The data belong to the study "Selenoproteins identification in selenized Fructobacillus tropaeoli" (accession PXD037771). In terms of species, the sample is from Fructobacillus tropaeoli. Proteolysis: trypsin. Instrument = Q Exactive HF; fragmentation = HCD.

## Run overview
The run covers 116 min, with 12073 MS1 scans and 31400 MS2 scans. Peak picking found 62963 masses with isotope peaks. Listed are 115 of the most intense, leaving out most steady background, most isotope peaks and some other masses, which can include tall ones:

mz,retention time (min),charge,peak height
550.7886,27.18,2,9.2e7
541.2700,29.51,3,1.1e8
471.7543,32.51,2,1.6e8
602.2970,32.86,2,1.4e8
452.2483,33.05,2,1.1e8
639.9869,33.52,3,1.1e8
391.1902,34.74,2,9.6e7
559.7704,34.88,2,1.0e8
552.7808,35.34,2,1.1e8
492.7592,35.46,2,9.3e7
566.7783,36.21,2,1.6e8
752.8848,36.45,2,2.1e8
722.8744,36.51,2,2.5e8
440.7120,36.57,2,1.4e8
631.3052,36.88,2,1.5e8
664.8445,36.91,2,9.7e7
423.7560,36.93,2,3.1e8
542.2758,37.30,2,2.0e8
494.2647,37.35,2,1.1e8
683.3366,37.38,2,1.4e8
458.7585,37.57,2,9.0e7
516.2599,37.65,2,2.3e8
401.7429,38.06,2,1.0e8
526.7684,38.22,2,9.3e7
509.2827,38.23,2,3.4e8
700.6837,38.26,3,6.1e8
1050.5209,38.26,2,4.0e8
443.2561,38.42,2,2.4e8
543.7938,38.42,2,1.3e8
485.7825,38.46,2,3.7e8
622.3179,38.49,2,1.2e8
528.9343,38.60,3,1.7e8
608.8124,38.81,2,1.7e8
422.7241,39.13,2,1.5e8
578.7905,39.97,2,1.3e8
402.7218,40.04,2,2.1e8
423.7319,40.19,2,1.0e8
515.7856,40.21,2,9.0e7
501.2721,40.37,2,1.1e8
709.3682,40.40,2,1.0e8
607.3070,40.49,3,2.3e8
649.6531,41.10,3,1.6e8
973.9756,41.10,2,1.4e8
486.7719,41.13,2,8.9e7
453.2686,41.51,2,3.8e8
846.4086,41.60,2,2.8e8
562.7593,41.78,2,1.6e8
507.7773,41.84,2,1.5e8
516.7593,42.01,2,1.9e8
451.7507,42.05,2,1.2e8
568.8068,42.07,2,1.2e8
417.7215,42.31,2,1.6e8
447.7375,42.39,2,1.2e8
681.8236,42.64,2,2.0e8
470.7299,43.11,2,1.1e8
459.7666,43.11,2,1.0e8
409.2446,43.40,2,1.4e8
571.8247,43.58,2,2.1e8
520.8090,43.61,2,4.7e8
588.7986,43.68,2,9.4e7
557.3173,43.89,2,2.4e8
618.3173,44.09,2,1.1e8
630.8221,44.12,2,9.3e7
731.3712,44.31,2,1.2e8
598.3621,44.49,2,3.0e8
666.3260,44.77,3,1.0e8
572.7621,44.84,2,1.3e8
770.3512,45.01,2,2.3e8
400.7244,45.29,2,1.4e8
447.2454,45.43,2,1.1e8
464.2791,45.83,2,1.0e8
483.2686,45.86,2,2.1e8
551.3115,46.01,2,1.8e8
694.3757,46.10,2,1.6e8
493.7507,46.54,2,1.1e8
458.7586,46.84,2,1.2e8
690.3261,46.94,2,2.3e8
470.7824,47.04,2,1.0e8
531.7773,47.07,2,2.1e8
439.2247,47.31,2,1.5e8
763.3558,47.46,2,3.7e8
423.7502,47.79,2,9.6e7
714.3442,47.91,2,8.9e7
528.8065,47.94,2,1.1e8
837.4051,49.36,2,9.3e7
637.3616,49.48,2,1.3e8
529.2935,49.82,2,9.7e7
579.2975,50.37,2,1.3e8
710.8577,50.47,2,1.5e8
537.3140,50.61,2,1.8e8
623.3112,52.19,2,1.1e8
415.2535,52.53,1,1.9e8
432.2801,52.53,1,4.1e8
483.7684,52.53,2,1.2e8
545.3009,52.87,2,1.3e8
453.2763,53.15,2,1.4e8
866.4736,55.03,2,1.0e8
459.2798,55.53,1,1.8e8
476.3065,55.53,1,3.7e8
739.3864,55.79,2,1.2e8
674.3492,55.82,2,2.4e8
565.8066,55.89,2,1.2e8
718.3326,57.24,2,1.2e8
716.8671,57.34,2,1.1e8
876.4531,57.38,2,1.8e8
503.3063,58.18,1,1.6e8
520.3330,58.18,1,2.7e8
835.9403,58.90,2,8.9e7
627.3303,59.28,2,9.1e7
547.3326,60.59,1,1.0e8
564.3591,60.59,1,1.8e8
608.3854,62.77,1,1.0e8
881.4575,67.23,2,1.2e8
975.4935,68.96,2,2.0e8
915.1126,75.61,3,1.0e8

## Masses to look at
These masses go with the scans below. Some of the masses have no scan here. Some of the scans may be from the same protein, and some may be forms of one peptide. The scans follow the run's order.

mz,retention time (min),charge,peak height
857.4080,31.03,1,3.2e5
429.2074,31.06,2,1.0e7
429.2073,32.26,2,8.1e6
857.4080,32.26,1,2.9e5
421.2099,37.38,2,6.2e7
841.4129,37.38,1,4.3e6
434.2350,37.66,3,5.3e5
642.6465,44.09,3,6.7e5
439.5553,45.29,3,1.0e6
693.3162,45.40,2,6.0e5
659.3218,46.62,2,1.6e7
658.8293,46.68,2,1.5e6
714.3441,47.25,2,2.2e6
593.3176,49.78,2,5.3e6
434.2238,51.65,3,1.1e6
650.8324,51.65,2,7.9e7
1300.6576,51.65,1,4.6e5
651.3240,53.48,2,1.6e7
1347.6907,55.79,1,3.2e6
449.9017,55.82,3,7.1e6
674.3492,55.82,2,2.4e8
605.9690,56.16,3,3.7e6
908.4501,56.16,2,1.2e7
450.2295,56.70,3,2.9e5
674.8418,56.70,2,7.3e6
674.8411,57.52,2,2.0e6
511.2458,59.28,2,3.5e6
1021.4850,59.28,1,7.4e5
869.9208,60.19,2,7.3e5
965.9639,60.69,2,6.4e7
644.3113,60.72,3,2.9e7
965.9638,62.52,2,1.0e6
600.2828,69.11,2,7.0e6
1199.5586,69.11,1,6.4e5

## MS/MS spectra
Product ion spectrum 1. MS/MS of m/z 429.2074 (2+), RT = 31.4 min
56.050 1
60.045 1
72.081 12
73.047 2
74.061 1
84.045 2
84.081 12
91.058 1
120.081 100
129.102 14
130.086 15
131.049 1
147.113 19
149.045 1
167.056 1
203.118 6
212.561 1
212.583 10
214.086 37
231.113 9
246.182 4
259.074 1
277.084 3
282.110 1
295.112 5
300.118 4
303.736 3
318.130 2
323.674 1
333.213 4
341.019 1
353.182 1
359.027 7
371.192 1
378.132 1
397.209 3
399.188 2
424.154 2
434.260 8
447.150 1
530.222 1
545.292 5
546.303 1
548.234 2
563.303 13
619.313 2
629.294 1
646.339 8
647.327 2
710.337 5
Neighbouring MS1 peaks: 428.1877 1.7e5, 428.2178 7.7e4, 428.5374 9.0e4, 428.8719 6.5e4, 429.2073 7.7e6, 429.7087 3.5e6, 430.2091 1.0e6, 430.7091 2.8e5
Assignments: 60.05: Imm-S | 72.08: Imm-V | 74.06: Imm-T | 84.05: Imm-E-H2O | 84.08: Imm-K-NH3 | 120.08: Imm-F | 129.10: y1-H2O | 130.09: y1-NH3 | 147.11: y1 | 231.11: b2-CH4SO | 246.18: y2 | 259.07: int. M(+15.99)E-H2O | 277.08: int. M(+15.99)E | 295.11: b2 | 300.12: int. ETS-H2O | 318.13: int. ETS | 333.21: y3 | 378.13: int. M(+15.99)ET | 397.21: p-CH4SO++ | 424.15: b3 | 434.26: y4 | 545.29: y5-H2O | 548.23: b5-CH4SO | 563.30: y5 | 646.34: y6-CH4SO | 710.34: y6
Leading candidate: FM(+15.99)ETSVK - 99%
Source protein: Or a related oxidoreductase (FadH2) (R53137_KAKDMLNK_00078, A0ABN9YIA0)

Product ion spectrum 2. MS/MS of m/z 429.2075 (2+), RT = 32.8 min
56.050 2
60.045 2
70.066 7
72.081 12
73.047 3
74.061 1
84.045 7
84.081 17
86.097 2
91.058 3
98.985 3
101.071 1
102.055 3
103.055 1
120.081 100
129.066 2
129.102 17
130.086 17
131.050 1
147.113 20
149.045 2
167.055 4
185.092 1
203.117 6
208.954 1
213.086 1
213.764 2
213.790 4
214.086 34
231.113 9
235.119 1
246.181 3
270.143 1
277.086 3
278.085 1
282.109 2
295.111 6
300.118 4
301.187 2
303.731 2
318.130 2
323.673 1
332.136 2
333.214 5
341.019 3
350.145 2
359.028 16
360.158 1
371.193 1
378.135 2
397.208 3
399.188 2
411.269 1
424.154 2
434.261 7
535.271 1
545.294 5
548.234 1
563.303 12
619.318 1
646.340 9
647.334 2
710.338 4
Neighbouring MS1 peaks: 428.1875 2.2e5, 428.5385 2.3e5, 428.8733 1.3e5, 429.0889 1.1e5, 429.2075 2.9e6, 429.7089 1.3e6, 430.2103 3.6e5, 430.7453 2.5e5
Same precursor as scan 1. Recurring here: that scan's b2, b3, y1, y2, y3, y4, y5 and y6.
Assignments: 60.05: Imm-S | 72.08: Imm-V | 74.06: Imm-T | 84.05: Imm-E-H2O | 84.08: Imm-K-NH3 | 102.06: Imm-E | 120.08: Imm-F | 129.10: y1-H2O | 130.09: y1-NH3 | 147.11: y1 | 231.11: b2-CH4SO | 246.18: y2 | 277.09: int. M(+15.99)E | 295.11: b2 | 300.12: int. ETS-H2O | 318.13: int. ETS | 333.21: y3 | 360.16: b3-CH4SO | 378.14: int. M(+15.99)ET | 397.21: p-CH4SO++ | 424.15: b3 | 434.26: y4 | 545.29: y5-H2O | 548.23: b5-CH4SO | 563.30: y5 | 646.34: y6-CH4SO | 710.34: y6
Leading candidate: FM(+15.99)ETSVK - 99%
Source protein: Or a related oxidoreductase (FadH2) (R53137_KAKDMLNK_00078, A0ABN9YIA0)

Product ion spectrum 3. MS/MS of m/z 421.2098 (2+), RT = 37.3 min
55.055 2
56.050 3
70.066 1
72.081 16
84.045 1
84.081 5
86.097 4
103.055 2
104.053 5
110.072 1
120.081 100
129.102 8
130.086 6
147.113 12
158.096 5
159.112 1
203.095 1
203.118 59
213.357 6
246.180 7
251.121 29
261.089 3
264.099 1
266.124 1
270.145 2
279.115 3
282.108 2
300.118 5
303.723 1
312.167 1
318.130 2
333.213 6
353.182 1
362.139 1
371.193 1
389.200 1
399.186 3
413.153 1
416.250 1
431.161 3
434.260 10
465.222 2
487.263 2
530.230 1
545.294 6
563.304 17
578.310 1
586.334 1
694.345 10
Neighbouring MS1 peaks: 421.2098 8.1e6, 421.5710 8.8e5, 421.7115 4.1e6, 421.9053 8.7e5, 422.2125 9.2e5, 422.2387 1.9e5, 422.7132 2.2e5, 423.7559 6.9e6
Compared with scan 1, this peptide measures about 16.00 Da lighter. Shared peaks include scan 1's y1, y2, y3, y4 and y5. Moved by the same mass: that scan's b2 to 279.12, y6 to 694.35.
Assignments: 72.08: Imm-V | 84.05: Imm-E-H2O | 84.08: Imm-K-NH3 | 104.05: Imm-M | 120.08: Imm-F | 129.10: y1-H2O | 130.09: y1-NH3 | 147.11: y1 | 246.18: y2 | 251.12: a2 | 261.09: int. ME | 279.12: b2 | 300.12: int. ETS-H2O | 318.13: int. ETS | 333.21: y3 | 362.14: int. MET | 416.25: y4-H2O | 434.26: y4 | 545.29: y5-H2O | 563.30: y5 | 694.35: y6
Leading candidate: FMETSVK - 99%
Source protein: Or a related oxidoreductase (FadH2) (R53137_KAKDMLNK_00078, A0ABN9YIA0)

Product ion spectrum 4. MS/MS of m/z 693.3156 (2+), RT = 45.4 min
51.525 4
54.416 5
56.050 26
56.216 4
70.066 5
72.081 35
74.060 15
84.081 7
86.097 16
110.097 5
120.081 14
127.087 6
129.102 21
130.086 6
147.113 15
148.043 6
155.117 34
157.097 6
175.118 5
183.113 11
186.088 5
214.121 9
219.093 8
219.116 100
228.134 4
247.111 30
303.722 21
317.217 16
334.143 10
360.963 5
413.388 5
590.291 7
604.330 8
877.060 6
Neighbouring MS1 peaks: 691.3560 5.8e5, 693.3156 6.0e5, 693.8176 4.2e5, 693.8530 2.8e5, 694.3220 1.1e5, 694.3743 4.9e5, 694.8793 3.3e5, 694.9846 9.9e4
Assignments: 72.08: Imm-V | 74.06: Imm-T | 84.08: Imm-K-NH3 | 86.10: Imm-L/I | 120.08: Imm-F | 129.10: y1-H2O | 130.09: y1-NH3 | 147.11: y1 | 183.11: b2-CH4SO | 219.12: a2 | 247.11: b2 | 317.22: y3 | 334.14: b3 | 604.33: y6
Leading candidate: M(+15.99)VSGFEDTADGIK - 75%
Source protein: Or a related oxidoreductase (FadH2) (R53137_KAKDMLNK_00078, A0ABN9YIA0), if the peptide is right

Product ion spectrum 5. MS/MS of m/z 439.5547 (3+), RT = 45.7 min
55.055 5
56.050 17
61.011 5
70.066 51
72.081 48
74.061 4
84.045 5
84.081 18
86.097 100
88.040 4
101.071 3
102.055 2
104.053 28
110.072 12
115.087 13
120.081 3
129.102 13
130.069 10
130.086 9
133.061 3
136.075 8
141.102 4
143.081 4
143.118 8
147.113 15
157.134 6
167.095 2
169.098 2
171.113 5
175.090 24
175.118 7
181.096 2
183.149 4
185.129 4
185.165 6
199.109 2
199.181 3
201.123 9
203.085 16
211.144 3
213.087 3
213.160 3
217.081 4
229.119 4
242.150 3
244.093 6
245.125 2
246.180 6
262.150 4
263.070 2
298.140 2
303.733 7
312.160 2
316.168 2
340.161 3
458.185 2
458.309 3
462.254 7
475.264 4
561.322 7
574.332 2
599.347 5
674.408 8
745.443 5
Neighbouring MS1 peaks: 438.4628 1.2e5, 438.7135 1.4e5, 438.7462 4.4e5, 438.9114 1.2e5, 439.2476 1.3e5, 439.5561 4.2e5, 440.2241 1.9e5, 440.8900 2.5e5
Assignments: 70.07: Imm-P | 72.08: Imm-V | 74.06: y1++ | 84.05: Imm-Q-NH3 | 84.08: Imm-K-NH3 | 86.10: Imm-L/I | 88.04: a1 | 101.07: Imm-Q | 104.05: Imm-M | 129.10: y1-H2O | 130.09: y1-NH3 | 147.11: y1 | 157.13: int. AI-CO | 183.15: int. LP-CO | 185.13: int. AI | 211.14: int. LP | 242.15: int. GAI | 244.09: b2 | 263.07: int. DM(+15.99) | 340.16: int. PNGA | 458.19: b4 | 599.35: y6
Leading candidate: DQVDM(+15.99)LPNGAIK - 70%
Source protein: Or a related oxidoreductase (FadH2) (R53137_KAKDMLNK_00078, A0ABN9YIA0), if the peptide is right

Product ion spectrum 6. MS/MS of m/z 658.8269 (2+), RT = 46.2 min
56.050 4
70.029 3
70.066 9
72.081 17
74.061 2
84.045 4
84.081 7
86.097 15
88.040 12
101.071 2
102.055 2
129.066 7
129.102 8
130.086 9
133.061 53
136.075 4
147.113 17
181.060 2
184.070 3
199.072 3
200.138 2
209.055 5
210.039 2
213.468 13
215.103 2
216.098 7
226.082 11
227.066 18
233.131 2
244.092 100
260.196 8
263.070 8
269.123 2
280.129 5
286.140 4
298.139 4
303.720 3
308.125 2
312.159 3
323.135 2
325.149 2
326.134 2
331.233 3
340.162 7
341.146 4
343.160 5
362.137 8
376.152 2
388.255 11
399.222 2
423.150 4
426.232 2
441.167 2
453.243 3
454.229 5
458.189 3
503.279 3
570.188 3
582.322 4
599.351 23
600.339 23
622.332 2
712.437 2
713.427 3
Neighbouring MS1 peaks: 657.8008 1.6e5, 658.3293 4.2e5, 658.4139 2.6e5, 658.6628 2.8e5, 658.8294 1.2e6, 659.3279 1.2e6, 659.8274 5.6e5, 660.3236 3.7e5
Assignments: 70.07: Imm-P | 72.08: Imm-V | 84.05: Imm-Q-NH3 | 84.08: Imm-K-NH3 | 86.10: Imm-L/I | 88.04: a1 | 101.07: Imm-Q | 129.07: int. GA | 129.10: y1-H2O | 130.09: y1-NH3 | 147.11: y1 | 215.10: int. VD | 216.10: a2 | 226.08: b2-H2O | 227.07: b2-NH3 | 244.09: b2 | 260.20: y2 | 263.07: int. DM(+15.99) | 269.12: int. PNG | 325.15: b3-H2O | 326.13: b3-NH3 | 331.23: y3 | 340.16: int. PNGA | 343.16: b3 | 362.14: int. VDM(+15.99) | 376.15: int. DM(+15.99)L | 388.26: y4 | 441.17: b4-NH3 | 453.24: int. PNGAI | 458.19: b4 | 582.32: y6-NH3 | 599.35: y6 | 712.44: y7
Leading candidate: DQVDM(+15.99)LPNGAIK - 99%
Source protein: Or a related oxidoreductase (FadH2) (R53137_KAKDMLNK_00078, A0ABN9YIA0)

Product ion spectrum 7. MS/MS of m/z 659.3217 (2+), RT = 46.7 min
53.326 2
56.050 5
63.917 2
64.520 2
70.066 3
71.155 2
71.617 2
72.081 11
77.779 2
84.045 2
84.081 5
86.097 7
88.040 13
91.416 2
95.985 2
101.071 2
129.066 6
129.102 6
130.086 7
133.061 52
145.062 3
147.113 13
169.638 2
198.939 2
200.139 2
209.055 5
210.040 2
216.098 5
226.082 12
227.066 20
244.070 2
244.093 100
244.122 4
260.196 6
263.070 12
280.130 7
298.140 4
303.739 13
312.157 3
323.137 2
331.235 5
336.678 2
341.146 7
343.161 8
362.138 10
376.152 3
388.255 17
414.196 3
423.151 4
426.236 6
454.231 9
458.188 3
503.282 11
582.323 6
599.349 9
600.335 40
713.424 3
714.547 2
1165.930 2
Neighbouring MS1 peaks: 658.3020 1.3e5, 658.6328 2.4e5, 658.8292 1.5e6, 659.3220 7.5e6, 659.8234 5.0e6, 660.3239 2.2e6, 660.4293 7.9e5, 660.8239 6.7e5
Against scan 6, the neutral mass is about 0.99 Da heavier. Shared peaks include that scan's b2, b3, b4, y1, y2, y3 and y4. Shifted by that mass: scan 6's y6 to 600.34, y7 to 713.42.
Assignments: 70.07: Imm-P | 72.08: Imm-V | 84.05: Imm-Q-NH3 | 84.08: Imm-K-NH3 | 86.10: Imm-L/I | 88.04: a1 | 101.07: Imm-Q | 129.07: int. GA | 129.10: y1-H2O | 130.09: y1-NH3 | 147.11: y1 | 216.10: a2 | 226.08: b2-H2O | 227.07: b2-NH3 | 244.09: b2 | 260.20: y2 | 263.07: int. DM(+15.99) | 331.24: y3 | 341.15: int. PN(+0.98)GA | 343.16: b3 | 362.14: int. VDM(+15.99) | 376.15: int. DM(+15.99)L | 388.26: y4 | 454.23: int. PN(+0.98)GAI | 458.19: b4 | 503.28: y5 | 600.34: y6 | 713.42: y7
Leading candidate: DQVDM(+15.99)LPN(+0.98)GAIK - 99%
Source protein: Or a related oxidoreductase (FadH2) (R53137_KAKDMLNK_00078, A0ABN9YIA0)

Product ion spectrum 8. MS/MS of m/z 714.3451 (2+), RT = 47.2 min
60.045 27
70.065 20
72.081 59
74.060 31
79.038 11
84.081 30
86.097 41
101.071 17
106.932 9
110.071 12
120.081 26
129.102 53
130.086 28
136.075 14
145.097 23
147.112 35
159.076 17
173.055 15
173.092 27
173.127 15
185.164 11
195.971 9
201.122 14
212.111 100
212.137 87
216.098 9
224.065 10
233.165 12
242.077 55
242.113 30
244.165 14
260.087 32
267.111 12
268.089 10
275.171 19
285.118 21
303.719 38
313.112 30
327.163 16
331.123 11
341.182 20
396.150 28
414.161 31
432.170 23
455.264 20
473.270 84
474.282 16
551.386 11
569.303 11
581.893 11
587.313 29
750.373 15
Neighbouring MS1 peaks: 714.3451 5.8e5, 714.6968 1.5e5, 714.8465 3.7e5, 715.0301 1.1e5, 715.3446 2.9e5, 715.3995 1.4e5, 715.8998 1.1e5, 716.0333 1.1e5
Assignments: 60.05: Imm-S | 70.07: Imm-P | 72.08: Imm-V | 74.06: Imm-T | 84.08: Imm-K-NH3 | 101.07: Imm-Q | 120.08: Imm-F | 129.10: y1-H2O | 130.09: y1-NH3 | 136.08: Imm-Y | 145.10: int. AT-CO | 147.11: y1 | 159.08: int. SA | 173.06: b2 | 173.09: int. AT | 173.13: int. TV-CO | 201.12: int. TV | 242.08: b3-H2O | 260.09: b3 | 275.17: y2 | 313.11: b4-H2O | 327.16: int. PTQ | 331.12: b4 | 414.16: b5-H2O | 432.17: b5 | 455.26: y4-H2O | 473.27: y4 | 569.30: y5-H2O | 587.31: y5 | 750.37: y6
Leading candidate: GDSATVFYNPTQK - 99%
Source protein: Or a related oxidoreductase (FadH2) (R53137_KAKDMLNK_00078, A0ABN9YIA0)

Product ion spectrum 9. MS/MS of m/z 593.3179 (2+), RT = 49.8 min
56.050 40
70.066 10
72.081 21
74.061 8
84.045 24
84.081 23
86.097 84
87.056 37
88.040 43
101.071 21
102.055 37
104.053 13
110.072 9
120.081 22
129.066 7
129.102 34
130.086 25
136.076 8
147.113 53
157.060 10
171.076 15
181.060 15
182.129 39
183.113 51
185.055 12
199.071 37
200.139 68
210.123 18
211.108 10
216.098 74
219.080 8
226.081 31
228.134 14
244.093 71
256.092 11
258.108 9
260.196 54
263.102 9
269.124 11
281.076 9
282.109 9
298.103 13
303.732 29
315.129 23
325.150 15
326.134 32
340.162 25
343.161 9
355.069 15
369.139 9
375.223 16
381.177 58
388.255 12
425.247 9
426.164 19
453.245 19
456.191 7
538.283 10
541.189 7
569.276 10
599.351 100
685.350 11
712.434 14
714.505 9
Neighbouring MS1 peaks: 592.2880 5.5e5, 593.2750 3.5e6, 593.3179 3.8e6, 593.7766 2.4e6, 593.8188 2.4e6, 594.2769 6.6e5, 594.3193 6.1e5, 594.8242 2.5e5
Against scan 6, this peptide measures about 131.02 Da lighter. Recurring here: scan 6's y1, y2, y4, y6 and y7.
Assignments: 70.07: Imm-P | 72.08: Imm-V | 84.05: Imm-Q-NH3 | 84.08: Imm-K-NH3 | 86.10: Imm-L/I | 87.06: Imm-N | 88.04: Imm-D | 101.07: a1 | 104.05: Imm-M | 129.10: y1-H2O | 130.09: y1-NH3 | 147.11: y1 | 200.14: a2 | 210.12: b2-H2O | 211.11: b2-NH3 | 228.13: b2 | 260.20: y2 | 269.12: int. PNG | 325.15: b3-H2O | 326.13: b3-NH3 | 340.16: int. PNGA | 343.16: b3 | 388.26: y4 | 453.25: int. PNGAI | 456.19: b4-H2O | 569.28: b5-H2O | 599.35: y6 | 712.43: y7
Leading candidate: QVDMLPNGAIK - 99%
Source protein: Or a related oxidoreductase (FadH2) (R53137_KAKDMLNK_00078, A0ABN9YIA0)

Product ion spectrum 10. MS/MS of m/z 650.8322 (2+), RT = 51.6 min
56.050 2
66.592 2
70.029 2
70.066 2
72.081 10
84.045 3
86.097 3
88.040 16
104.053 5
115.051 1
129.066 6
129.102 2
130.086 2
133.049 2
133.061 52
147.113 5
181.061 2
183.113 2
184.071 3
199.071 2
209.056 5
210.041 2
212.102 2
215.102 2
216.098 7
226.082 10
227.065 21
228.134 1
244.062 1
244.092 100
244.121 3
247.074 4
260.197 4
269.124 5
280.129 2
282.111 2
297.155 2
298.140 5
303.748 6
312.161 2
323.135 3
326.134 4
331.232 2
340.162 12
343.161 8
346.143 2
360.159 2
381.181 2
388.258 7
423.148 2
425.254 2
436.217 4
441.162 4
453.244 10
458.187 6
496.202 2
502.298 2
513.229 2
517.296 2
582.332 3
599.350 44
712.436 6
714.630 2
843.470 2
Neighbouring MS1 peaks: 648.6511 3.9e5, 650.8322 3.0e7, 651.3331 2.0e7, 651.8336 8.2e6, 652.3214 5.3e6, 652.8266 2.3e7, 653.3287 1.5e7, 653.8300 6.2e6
Relative to scan 6, this peptide measures about 15.99 Da lighter. The peaks in common include that scan's b3, b4, y1, y2, y3, y4, y6 and y7.
Assignments: 70.07: Imm-P | 72.08: Imm-V | 84.05: Imm-Q-NH3 | 86.10: Imm-L/I | 88.04: a1 | 104.05: Imm-M | 129.07: int. GA | 129.10: y1-H2O | 130.09: y1-NH3 | 147.11: y1 | 212.10: int. PN | 215.10: int. VD | 216.10: a2 | 226.08: b2-H2O | 227.07: b2-NH3 | 228.13: int. QV | 244.09: b2 | 247.07: int. DM | 260.20: y2 | 269.12: int. PNG | 326.13: b3-NH3 | 331.23: y3 | 340.16: int. PNGA | 343.16: b3 | 346.14: int. VDM | 360.16: int. DML | 388.26: y4 | 441.16: b4-NH3 | 453.24: int. PNGAI | 458.19: b4 | 502.30: y5 | 582.33: y6-NH3 | 599.35: y6 | 712.44: y7 | 843.47: y8
Leading candidate: DQVDMLPNGAIK - 99%
Source protein: Or a related oxidoreductase (FadH2) (R53137_KAKDMLNK_00078, A0ABN9YIA0)

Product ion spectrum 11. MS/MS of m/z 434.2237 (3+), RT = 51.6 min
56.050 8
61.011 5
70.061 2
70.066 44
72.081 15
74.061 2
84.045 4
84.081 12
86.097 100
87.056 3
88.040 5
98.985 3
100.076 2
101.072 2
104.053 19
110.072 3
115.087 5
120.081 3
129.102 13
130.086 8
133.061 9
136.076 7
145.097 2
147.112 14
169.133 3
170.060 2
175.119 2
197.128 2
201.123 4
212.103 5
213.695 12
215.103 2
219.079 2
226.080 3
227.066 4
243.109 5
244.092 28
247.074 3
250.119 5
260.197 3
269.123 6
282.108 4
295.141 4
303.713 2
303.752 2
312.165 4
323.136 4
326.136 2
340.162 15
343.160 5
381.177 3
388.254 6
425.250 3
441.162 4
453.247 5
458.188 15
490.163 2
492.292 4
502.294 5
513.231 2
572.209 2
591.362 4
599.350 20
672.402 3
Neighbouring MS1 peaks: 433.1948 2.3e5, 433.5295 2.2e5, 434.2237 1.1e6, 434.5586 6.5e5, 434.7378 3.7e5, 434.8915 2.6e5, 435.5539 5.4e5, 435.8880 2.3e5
Same neutral mass as scan 10, at another charge and at about the same time. Recurring here: scan 10's b2, b3, b4, y1, y2, y4, y5 and y6.
Assignments: 70.07: Imm-P | 72.08: Imm-V | 74.06: y1++ | 84.05: Imm-Q-NH3 | 84.08: Imm-K-NH3 | 86.10: Imm-L/I | 87.06: Imm-N | 88.04: a1 | 101.07: Imm-Q | 104.05: Imm-M | 129.10: y1-H2O | 130.09: y1-NH3 | 147.11: y1 | 212.10: int. PN | 215.10: int. VD | 219.08: int. DM-CO | 226.08: b2-H2O | 227.07: b2-NH3 | 243.11: int. NGA | 244.09: b2 | 247.07: int. DM | 260.20: y2 | 269.12: int. PNG | 326.14: b3-NH3 | 340.16: int. PNGA | 343.16: b3 | 388.25: y4 | 441.16: b4-NH3 | 453.25: int. PNGAI | 458.19: b4 | 502.29: y5 | 599.35: y6
Leading candidate: DQVDMLPNGAIK - 99%
Source protein: Or a related oxidoreductase (FadH2) (R53137_KAKDMLNK_00078, A0ABN9YIA0)

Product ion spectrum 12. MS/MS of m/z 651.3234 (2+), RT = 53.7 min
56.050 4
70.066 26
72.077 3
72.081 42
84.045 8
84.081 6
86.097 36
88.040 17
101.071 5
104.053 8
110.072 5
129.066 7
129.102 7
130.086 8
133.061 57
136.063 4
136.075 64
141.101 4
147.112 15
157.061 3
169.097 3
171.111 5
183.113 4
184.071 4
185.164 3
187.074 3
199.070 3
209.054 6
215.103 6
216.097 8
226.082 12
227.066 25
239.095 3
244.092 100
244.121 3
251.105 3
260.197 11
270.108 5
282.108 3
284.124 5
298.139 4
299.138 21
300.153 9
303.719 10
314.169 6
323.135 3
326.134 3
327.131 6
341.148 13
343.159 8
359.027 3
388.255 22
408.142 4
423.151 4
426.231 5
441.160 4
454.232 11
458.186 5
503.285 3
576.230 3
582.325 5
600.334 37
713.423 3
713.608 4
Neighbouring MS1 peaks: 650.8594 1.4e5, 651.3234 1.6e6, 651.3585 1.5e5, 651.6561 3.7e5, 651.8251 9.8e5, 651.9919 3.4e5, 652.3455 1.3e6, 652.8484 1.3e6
Against scan 10, the neutral mass is about 0.98 Da heavier. The peaks in common include scan 10's b2, b3, b4, y1, y2 and y4. Moved by the same mass: that scan's y5 to 503.29, y6 to 600.33, y7 to 713.42.
Assignments: 70.07: Imm-P | 72.08: Imm-V | 84.05: Imm-Q-NH3 | 84.08: Imm-K-NH3 | 86.10: Imm-L/I | 88.04: a1 | 101.07: Imm-Q | 104.05: Imm-M | 129.07: int. GA | 129.10: y1-H2O | 130.09: y1-NH3 | 147.11: y1 | 215.10: int. VD | 216.10: a2 | 226.08: b2-H2O | 227.07: b2-NH3 | 244.09: b2 | 260.20: y2 | 270.11: int. PN(+0.98)G | 326.13: b3-NH3 | 341.15: int. PN(+0.98)GA | 343.16: b3 | 388.26: y4 | 441.16: b4-NH3 | 454.23: int. PN(+0.98)GAI | 458.19: b4 | 503.29: y5 | 600.33: y6 | 713.42: y7
Leading candidate: DQVDMLPN(+0.98)GAIK - 99%
Source protein: Or a related oxidoreductase (FadH2) (R53137_KAKDMLNK_00078, A0ABN9YIA0)

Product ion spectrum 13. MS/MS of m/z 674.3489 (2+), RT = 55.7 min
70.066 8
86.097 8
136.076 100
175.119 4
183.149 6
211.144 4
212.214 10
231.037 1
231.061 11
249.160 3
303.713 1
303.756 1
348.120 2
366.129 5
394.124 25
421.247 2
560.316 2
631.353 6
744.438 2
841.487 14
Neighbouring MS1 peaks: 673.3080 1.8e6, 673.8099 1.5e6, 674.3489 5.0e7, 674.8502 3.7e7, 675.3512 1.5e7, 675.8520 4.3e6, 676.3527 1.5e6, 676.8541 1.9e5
Assignments: 70.07: Imm-P | 86.10: Imm-L/I | 136.08: Imm-Y | 175.12: y1 | 183.15: int. IP-CO | 211.14: int. IP | 231.06: b2 | 366.13: a3 | 394.12: b3 | 421.25: y8++ | 560.32: y5 | 631.35: y6 | 744.44: y7 | 841.49: y8
Leading candidate: DDYIPLATNAVR - 99%
Source protein: Or a related oxidoreductase (FadH2) (R53137_KAKDMLNK_00078, A0ABN9YIA0)

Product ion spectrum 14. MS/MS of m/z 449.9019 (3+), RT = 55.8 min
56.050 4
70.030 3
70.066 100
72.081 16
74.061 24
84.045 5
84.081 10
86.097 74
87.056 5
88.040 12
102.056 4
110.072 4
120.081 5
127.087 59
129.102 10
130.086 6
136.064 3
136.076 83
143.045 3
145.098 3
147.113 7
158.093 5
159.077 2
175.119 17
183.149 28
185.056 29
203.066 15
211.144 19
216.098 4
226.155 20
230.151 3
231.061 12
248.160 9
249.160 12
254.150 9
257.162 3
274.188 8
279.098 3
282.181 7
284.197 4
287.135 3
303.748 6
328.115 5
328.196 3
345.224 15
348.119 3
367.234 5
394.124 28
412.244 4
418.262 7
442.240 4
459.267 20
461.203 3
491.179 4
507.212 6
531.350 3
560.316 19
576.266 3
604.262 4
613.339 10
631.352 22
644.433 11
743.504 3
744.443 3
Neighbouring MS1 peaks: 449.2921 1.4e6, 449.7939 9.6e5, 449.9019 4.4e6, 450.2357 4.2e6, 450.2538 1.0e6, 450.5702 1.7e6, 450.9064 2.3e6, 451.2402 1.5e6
The same neutral mass as scan 13, in a different charge state and at about the same time. Recurring here: scan 13's b2, b3, y1, y5, y6 and y7.
Assignments: 70.07: Imm-P | 72.08: Imm-V | 74.06: Imm-T | 86.10: Imm-L/I | 87.06: Imm-N | 88.04: a1 | 136.08: Imm-Y | 158.09: y1-NH3 | 175.12: y1 | 183.15: int. IP-CO | 203.07: a2 | 211.14: int. IP | 216.10: int. TN | 231.06: b2 | 257.16: y2-NH3 | 274.19: y2 | 279.10: int. DY | 282.18: int. PLA | 287.14: int. ATN | 328.20: y3-NH3 | 345.22: y3 | 394.12: b3 | 412.24: y8-H2O++ | 442.24: y4-NH3 | 459.27: y4 | 507.21: b4 | 560.32: y5 | 576.27: a5 | 604.26: b5 | 613.34: y6-H2O | 631.35: y6 | 744.44: y7
Leading candidate: DDYIPLATNAVR - 99%
Source protein: Or a related oxidoreductase (FadH2) (R53137_KAKDMLNK_00078, A0ABN9YIA0)

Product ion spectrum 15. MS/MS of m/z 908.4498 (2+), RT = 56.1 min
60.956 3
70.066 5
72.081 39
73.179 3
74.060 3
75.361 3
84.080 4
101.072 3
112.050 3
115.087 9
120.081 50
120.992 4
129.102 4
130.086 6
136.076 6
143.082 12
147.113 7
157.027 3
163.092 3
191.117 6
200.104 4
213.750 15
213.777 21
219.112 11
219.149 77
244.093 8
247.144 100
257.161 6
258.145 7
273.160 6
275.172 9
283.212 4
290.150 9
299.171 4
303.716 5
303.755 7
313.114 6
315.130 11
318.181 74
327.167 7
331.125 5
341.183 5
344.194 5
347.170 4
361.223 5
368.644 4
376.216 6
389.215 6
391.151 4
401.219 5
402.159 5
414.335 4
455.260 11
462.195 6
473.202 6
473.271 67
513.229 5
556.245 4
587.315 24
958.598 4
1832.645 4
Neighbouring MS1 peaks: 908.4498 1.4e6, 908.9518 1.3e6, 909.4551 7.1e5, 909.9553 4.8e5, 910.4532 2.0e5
Relative to scan 8, this peptide measures about 388.21 Da heavier. Shared peaks include that scan's y1, y2, y4 and y5.
Assignments: 70.07: Imm-P | 72.08: Imm-V | 74.06: Imm-T | 84.08: Imm-K-NH3 | 101.07: Imm-Q | 115.09: int. AA-CO | 120.08: Imm-F | 129.10: y1-H2O | 130.09: y1-NH3 | 136.08: Imm-Y | 143.08: int. AA | 147.11: y1 | 191.12: int. FA-CO | 200.10: int. AAG | 219.11: int. FA | 219.15: a2 | 244.09: int. AGD | 247.14: b2 | 257.16: y2-H2O | 258.15: y2-NH3 | 275.17: y2 | 290.15: int. FAA | 315.13: int. AAGD | 318.18: b3 | 327.17: int. PTQ | 331.13: int. AGDS | 347.17: int. FAAG | 361.22: a4 | 376.22: y3 | 389.22: b4 | 455.26: y4-H2O | 473.27: y4 | 587.32: y5
Leading candidate: VFAAGDSATVFYNPTQK - 99%
Source protein: Or a related oxidoreductase (FadH2) (R53137_KAKDMLNK_00078, A0ABN9YIA0)

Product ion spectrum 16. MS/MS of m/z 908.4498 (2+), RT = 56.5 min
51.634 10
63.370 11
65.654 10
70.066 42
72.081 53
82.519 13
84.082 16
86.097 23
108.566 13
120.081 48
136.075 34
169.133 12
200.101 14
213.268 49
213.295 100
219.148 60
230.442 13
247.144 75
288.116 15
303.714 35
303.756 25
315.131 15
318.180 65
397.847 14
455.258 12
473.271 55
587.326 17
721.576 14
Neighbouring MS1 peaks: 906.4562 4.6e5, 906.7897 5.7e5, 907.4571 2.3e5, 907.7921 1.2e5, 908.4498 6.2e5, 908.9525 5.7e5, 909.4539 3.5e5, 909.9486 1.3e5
The same precursor as scan 15 and at about the same time. Shared peaks include scan 15's b2, b3, y4 and y5.
Assignments: 70.07: Imm-P | 72.08: Imm-V | 84.08: Imm-K-NH3 | 120.08: Imm-F | 136.08: Imm-Y | 200.10: int. AAG | 219.15: a2 | 247.14: b2 | 315.13: int. AAGD | 318.18: b3 | 455.26: y4-H2O | 473.27: y4 | 587.33: y5
Leading candidate: VFAAGDSATVFYNPTQK - 80%
Source protein: Or a related oxidoreductase (FadH2) (R53137_KAKDMLNK_00078, A0ABN9YIA0), if the peptide is right

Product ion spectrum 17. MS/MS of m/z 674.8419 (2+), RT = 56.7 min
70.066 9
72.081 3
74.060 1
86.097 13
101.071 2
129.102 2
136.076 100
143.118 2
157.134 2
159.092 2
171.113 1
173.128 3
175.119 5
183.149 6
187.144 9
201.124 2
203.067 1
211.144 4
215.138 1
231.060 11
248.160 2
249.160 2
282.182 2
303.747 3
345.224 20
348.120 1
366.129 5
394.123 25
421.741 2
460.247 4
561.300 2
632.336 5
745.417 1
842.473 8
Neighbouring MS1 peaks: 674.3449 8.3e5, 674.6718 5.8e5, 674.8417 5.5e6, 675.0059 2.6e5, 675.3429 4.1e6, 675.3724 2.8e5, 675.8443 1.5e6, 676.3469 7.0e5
Compared with scan 14, this peptide measures about 0.99 Da heavier. Shared peaks include that scan's b2, b3, y1 and y3. Shifted by that mass: scan 14's y4 to 460.25, y5 to 561.30, y6 to 632.34, y7 to 745.42.
Assignments: 70.07: Imm-P | 72.08: Imm-V | 74.06: Imm-T | 86.10: Imm-L/I | 136.08: Imm-Y | 143.12: int. AV-CO | 171.11: int. AV | 175.12: y1 | 183.15: int. IP-CO | 203.07: a2 | 211.14: int. IP | 231.06: b2 | 282.18: int. PLA | 345.22: y3 | 366.13: a3 | 394.12: b3 | 421.74: y8++ | 460.25: y4 | 561.30: y5 | 632.34: y6 | 745.42: y7 | 842.47: y8
Leading candidate: DDYIPLATN(+0.98)AVR - 99%
Source protein: Or a related oxidoreductase (FadH2) (R53137_KAKDMLNK_00078, A0ABN9YIA0)

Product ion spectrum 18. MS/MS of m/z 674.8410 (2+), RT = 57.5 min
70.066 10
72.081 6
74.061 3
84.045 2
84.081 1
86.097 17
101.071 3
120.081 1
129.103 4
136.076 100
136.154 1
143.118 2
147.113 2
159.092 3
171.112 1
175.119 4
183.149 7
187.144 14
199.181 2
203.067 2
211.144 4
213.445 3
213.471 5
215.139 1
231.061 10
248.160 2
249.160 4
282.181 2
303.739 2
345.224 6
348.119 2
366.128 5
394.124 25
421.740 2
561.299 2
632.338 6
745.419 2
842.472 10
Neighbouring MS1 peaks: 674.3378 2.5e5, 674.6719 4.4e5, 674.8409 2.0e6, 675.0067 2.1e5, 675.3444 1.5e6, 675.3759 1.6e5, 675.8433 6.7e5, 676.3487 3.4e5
The same precursor as scan 17. Shared peaks include that scan's b3, y1, y3, y5, y6, y7, y8 and y8++.
Assignments: 70.07: Imm-P | 72.08: Imm-V | 74.06: Imm-T | 86.10: Imm-L/I | 136.08: Imm-Y | 143.12: int. AV-CO | 171.11: int. AV | 175.12: y1 | 183.15: int. IP-CO | 203.07: a2 | 211.14: int. IP | 231.06: b2 | 282.18: int. PLA | 345.22: y3 | 366.13: a3 | 394.12: b3 | 421.74: y8++ | 561.30: y5 | 632.34: y6 | 745.42: y7 | 842.47: y8
Leading candidate: DDYIPLATN(+0.98)AVR - 98%
Source protein: Or a related oxidoreductase (FadH2) (R53137_KAKDMLNK_00078, A0ABN9YIA0)

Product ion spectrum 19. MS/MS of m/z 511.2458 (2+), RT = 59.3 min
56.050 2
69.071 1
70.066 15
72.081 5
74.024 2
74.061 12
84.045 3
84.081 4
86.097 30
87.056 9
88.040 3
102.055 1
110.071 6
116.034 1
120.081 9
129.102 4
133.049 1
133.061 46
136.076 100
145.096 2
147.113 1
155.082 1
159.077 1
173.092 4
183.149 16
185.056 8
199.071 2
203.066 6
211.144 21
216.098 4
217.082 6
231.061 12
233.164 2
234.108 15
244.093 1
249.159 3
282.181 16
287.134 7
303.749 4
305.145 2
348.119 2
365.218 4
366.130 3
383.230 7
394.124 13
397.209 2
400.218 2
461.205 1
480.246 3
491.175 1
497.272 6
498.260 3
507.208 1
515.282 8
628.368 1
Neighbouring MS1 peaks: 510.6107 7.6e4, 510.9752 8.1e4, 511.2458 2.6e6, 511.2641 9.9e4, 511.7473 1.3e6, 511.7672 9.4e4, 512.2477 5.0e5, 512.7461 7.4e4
Against scan 13, the neutral mass is about 326.21 Da lighter. Recurring here: scan 13's b2 and b3. Moved by the same mass: that scan's y5 to 234.11 (y2 here), y6 to 305.15 (y3 here), y8 to 515.28 (y5 here).
Assignments: 70.07: Imm-P | 74.06: Imm-T | 86.10: Imm-L/I | 87.06: Imm-N | 88.04: a1 | 116.03: y1-NH3 | 133.06: y1 | 136.08: Imm-Y | 145.10: int. AT-CO | 155.08: int. AT-H2O | 173.09: int. AT | 183.15: int. IP-CO | 203.07: a2 | 211.14: int. IP | 216.10: y2-H2O | 217.08: y2-NH3 | 231.06: b2 | 234.11: y2 | 282.18: int. PLA | 287.13: y3-H2O | 305.15: y3 | 366.13: a3 | 383.23: int. PLAT | 394.12: b3 | 400.22: y4-H2O | 497.27: y5-H2O | 498.26: y5-NH3 | 507.21: b4 | 515.28: y5 | 628.37: y6
Leading candidate: DDYIPLATN - 99%
Source protein: Or a related oxidoreductase (FadH2) (R53137_KAKDMLNK_00078, A0ABN9YIA0)

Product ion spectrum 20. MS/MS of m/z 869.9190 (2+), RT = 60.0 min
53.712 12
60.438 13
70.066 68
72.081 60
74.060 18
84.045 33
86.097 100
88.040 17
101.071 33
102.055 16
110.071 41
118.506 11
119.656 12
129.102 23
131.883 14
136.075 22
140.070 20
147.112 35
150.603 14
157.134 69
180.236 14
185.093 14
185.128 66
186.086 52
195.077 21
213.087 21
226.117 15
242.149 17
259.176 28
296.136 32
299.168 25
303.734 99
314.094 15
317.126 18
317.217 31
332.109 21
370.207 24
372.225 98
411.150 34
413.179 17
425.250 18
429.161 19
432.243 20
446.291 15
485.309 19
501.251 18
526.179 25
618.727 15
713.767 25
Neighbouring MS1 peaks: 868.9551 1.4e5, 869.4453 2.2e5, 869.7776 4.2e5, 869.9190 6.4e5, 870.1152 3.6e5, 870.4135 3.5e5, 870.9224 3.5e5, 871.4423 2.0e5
Assignments: 72.08: Imm-V | 74.06: Imm-T | 84.05: Imm-E-H2O | 86.10: Imm-L/I | 88.04: Imm-D | 101.07: Imm-Q | 102.06: Imm-E | 129.10: y1-H2O | 147.11: y1 | 157.13: a2 | 185.13: b2 | 242.15: b3 | 299.17: int. LGQ | 317.13: int. GQM | 317.22: y3 | 370.21: b4 | 432.24: y4 | 501.25: b5
Leading candidate: ALGQMVSGFEDTADGIK - 80%
Source protein: Or a related oxidoreductase (FadH2) (R53137_KAKDMLNK_00078, A0ABN9YIA0), if the peptide is right

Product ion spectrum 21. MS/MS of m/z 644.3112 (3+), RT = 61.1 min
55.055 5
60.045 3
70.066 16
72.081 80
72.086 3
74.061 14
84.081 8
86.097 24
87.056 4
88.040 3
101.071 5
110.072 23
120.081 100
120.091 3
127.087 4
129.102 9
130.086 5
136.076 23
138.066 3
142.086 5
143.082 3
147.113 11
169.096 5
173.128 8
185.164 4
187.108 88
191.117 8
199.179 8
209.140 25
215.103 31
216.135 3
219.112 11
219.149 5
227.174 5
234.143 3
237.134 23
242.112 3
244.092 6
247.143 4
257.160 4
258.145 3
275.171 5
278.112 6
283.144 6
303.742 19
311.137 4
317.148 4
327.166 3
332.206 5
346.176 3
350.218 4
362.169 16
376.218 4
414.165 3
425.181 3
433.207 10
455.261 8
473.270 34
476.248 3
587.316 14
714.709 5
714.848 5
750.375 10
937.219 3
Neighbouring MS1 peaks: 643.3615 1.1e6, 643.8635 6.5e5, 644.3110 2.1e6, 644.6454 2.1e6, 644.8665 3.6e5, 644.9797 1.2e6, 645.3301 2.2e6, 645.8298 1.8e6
Compared with scan 15, this peptide measures about 115.03 Da heavier. Shared peaks include scan 15's y1, y2, y3, y4 and y5. Moved by the same mass: scan 15's b2 to 362.17 (b3 here), b3 to 433.21 (b4 here).
Assignments: 60.05: Imm-S | 70.07: Imm-P | 72.08: Imm-V | 74.06: y1++ | 84.08: Imm-K-NH3 | 87.06: Imm-N | 88.04: a1 | 101.07: Imm-Q | 120.08: Imm-F | 129.10: y1-H2O | 130.09: y1-NH3 | 136.08: Imm-Y | 143.08: int. AA | 147.11: y1 | 187.11: a2 | 191.12: int. FA-CO | 215.10: b2 | 219.11: int. FA | 219.15: int. VF-CO | 244.09: int. AGD | 247.14: int. VF | 257.16: y2-H2O | 258.15: y2-NH3 | 275.17: y2 | 278.11: int. YN | 283.14: int. FY-CO | 311.14: int. FY | 327.17: int. PTQ | 362.17: b3 | 376.22: y3 | 425.18: int. FYN | 433.21: b4 | 455.26: y4-H2O | 473.27: y4 | 587.32: y5 | 750.38: y6
Leading candidate: DVFAAGDSATVFYNPTQK - 99%
Source protein: Or a related oxidoreductase (FadH2) (R53137_KAKDMLNK_00078, A0ABN9YIA0)

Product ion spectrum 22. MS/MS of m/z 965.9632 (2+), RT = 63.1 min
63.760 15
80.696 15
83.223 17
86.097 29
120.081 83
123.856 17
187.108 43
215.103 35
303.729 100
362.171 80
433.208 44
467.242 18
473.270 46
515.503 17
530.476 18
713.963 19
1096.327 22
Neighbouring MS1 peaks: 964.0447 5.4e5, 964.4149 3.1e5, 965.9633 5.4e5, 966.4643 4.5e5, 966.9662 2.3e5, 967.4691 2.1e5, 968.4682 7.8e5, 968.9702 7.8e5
Same neutral mass as scan 21, at another charge, but 2 min later. Recurring here: that scan's b2, b3, b4 and y4.
Assignments: 120.08: Imm-F | 187.11: a2 | 215.10: b2 | 362.17: b3 | 433.21: b4 | 473.27: y4
Leading candidate: DVFAAGDSATVFYNPTQK - 60%
Source protein: Or a related oxidoreductase (FadH2) (R53137_KAKDMLNK_00078, A0ABN9YIA0), if the peptide is right

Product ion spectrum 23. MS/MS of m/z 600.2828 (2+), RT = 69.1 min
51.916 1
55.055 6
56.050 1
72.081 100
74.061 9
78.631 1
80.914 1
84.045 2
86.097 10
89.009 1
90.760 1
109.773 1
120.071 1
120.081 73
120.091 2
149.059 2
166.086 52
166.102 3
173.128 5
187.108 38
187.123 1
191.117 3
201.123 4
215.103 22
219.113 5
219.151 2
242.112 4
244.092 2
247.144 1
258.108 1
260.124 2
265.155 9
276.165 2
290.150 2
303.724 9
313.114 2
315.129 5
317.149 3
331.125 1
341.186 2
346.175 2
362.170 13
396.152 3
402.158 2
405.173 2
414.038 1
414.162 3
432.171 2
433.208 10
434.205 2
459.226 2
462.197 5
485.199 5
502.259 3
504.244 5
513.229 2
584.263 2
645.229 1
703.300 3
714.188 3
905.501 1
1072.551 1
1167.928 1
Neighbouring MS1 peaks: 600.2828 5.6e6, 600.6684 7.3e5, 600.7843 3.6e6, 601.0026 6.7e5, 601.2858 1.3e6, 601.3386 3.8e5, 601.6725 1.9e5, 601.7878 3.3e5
Relative to scan 21, the neutral mass is about 731.36 Da lighter. The peaks in common include scan 21's b2, b3 and b4.
Assignments: 72.08: Imm-V | 74.06: Imm-T | 120.08: Imm-F | 166.09: y1 | 173.13: int. TV-CO | 187.11: a2 | 191.12: int. FA-CO | 201.12: int. TV | 215.10: b2 | 219.11: int. FA | 242.11: int. SAT-H2O | 244.09: int. AGD | 247.14: y2-H2O | 260.12: int. SAT | 265.16: y2 | 290.15: int. FAA | 315.13: int. AAGD | 331.13: int. AGDS | 362.17: b3 | 433.21: b4 | 504.24: b5
Leading candidate: DVFAAGDSATVF - 99%
Source protein: Or a related oxidoreductase (FadH2) (R53137_KAKDMLNK_00078, A0ABN9YIA0)

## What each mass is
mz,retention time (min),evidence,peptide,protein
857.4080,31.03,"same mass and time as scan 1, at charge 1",FM(+15.99)ETSVK,Or a related oxidoreductase (FadH2) (A0ABN9YIA0)
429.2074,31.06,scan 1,FM(+15.99)ETSVK,Or a related oxidoreductase (FadH2) (A0ABN9YIA0)
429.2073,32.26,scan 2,FM(+15.99)ETSVK,Or a related oxidoreductase (FadH2) (A0ABN9YIA0)
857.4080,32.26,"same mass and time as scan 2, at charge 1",FM(+15.99)ETSVK,Or a related oxidoreductase (FadH2) (A0ABN9YIA0)
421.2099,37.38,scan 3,FMETSVK,Or a related oxidoreductase (FadH2) (A0ABN9YIA0)
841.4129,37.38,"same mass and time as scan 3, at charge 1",FMETSVK,Or a related oxidoreductase (FadH2) (A0ABN9YIA0)
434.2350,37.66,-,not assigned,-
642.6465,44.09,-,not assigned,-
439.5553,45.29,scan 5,DQVDM(+15.99)LPNGAIK (uncertain),"Or a related oxidoreductase (FadH2) (A0ABN9YIA0), if the peptide is right"
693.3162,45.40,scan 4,M(+15.99)VSGFEDTADGIK (uncertain),"Or a related oxidoreductase (FadH2) (A0ABN9YIA0), if the peptide is right"
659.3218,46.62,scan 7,DQVDM(+15.99)LPN(+0.98)GAIK,Or a related oxidoreductase (FadH2) (A0ABN9YIA0)
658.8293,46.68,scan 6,DQVDM(+15.99)LPNGAIK,Or a related oxidoreductase (FadH2) (A0ABN9YIA0)
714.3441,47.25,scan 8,GDSATVFYNPTQK,Or a related oxidoreductase (FadH2) (A0ABN9YIA0)
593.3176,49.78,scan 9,QVDMLPNGAIK,Or a related oxidoreductase (FadH2) (A0ABN9YIA0)
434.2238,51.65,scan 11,DQVDMLPNGAIK,Or a related oxidoreductase (FadH2) (A0ABN9YIA0)
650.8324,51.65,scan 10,DQVDMLPNGAIK,Or a related oxidoreductase (FadH2) (A0ABN9YIA0)
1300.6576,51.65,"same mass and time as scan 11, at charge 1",DQVDMLPNGAIK,Or a related oxidoreductase (FadH2) (A0ABN9YIA0)
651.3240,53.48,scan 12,DQVDMLPN(+0.98)GAIK,Or a related oxidoreductase (FadH2) (A0ABN9YIA0)
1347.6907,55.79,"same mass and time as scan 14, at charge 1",DDYIPLATNAVR,Or a related oxidoreductase (FadH2) (A0ABN9YIA0)
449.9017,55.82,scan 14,DDYIPLATNAVR,Or a related oxidoreductase (FadH2) (A0ABN9YIA0)
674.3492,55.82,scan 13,DDYIPLATNAVR,Or a related oxidoreductase (FadH2) (A0ABN9YIA0)
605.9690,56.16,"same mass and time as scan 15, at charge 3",VFAAGDSATVFYNPTQK,Or a related oxidoreductase (FadH2) (A0ABN9YIA0)
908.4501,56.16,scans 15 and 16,VFAAGDSATVFYNPTQK,Or a related oxidoreductase (FadH2) (A0ABN9YIA0)
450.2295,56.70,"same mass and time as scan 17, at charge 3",DDYIPLATN(+0.98)AVR,Or a related oxidoreductase (FadH2) (A0ABN9YIA0)
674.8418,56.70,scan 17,DDYIPLATN(+0.98)AVR,Or a related oxidoreductase (FadH2) (A0ABN9YIA0)
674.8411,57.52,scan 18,DDYIPLATN(+0.98)AVR,Or a related oxidoreductase (FadH2) (A0ABN9YIA0)
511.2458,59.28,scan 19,DDYIPLATN,Or a related oxidoreductase (FadH2) (A0ABN9YIA0)
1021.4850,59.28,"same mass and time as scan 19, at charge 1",DDYIPLATN,Or a related oxidoreductase (FadH2) (A0ABN9YIA0)
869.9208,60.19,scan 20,ALGQMVSGFEDTADGIK (uncertain),"Or a related oxidoreductase (FadH2) (A0ABN9YIA0), if the peptide is right"
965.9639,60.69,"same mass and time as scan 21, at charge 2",DVFAAGDSATVFYNPTQK,Or a related oxidoreductase (FadH2) (A0ABN9YIA0)
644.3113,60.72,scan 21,DVFAAGDSATVFYNPTQK,Or a related oxidoreductase (FadH2) (A0ABN9YIA0)
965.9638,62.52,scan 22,DVFAAGDSATVFYNPTQK (uncertain),"Or a related oxidoreductase (FadH2) (A0ABN9YIA0), if the peptide is right"
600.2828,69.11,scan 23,DVFAAGDSATVF,Or a related oxidoreductase (FadH2) (A0ABN9YIA0)
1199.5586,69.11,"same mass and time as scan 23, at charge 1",DVFAAGDSATVF,Or a related oxidoreductase (FadH2) (A0ABN9YIA0)

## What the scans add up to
- Scans 1, 2, 3, 6, 7, 8, 9, 10, 11, 12, 13, 14, 15, 17, 18, 19, 21 and 23: 9 peptides of Or a related oxidoreductase (FadH2) (R53137_KAKDMLNK_00078, A0ABN9YIA0). These scans cover residues 251-262 and 266-302 of its 446 residues. Scans 4, 5, 16, 20 and 22 may belong here too.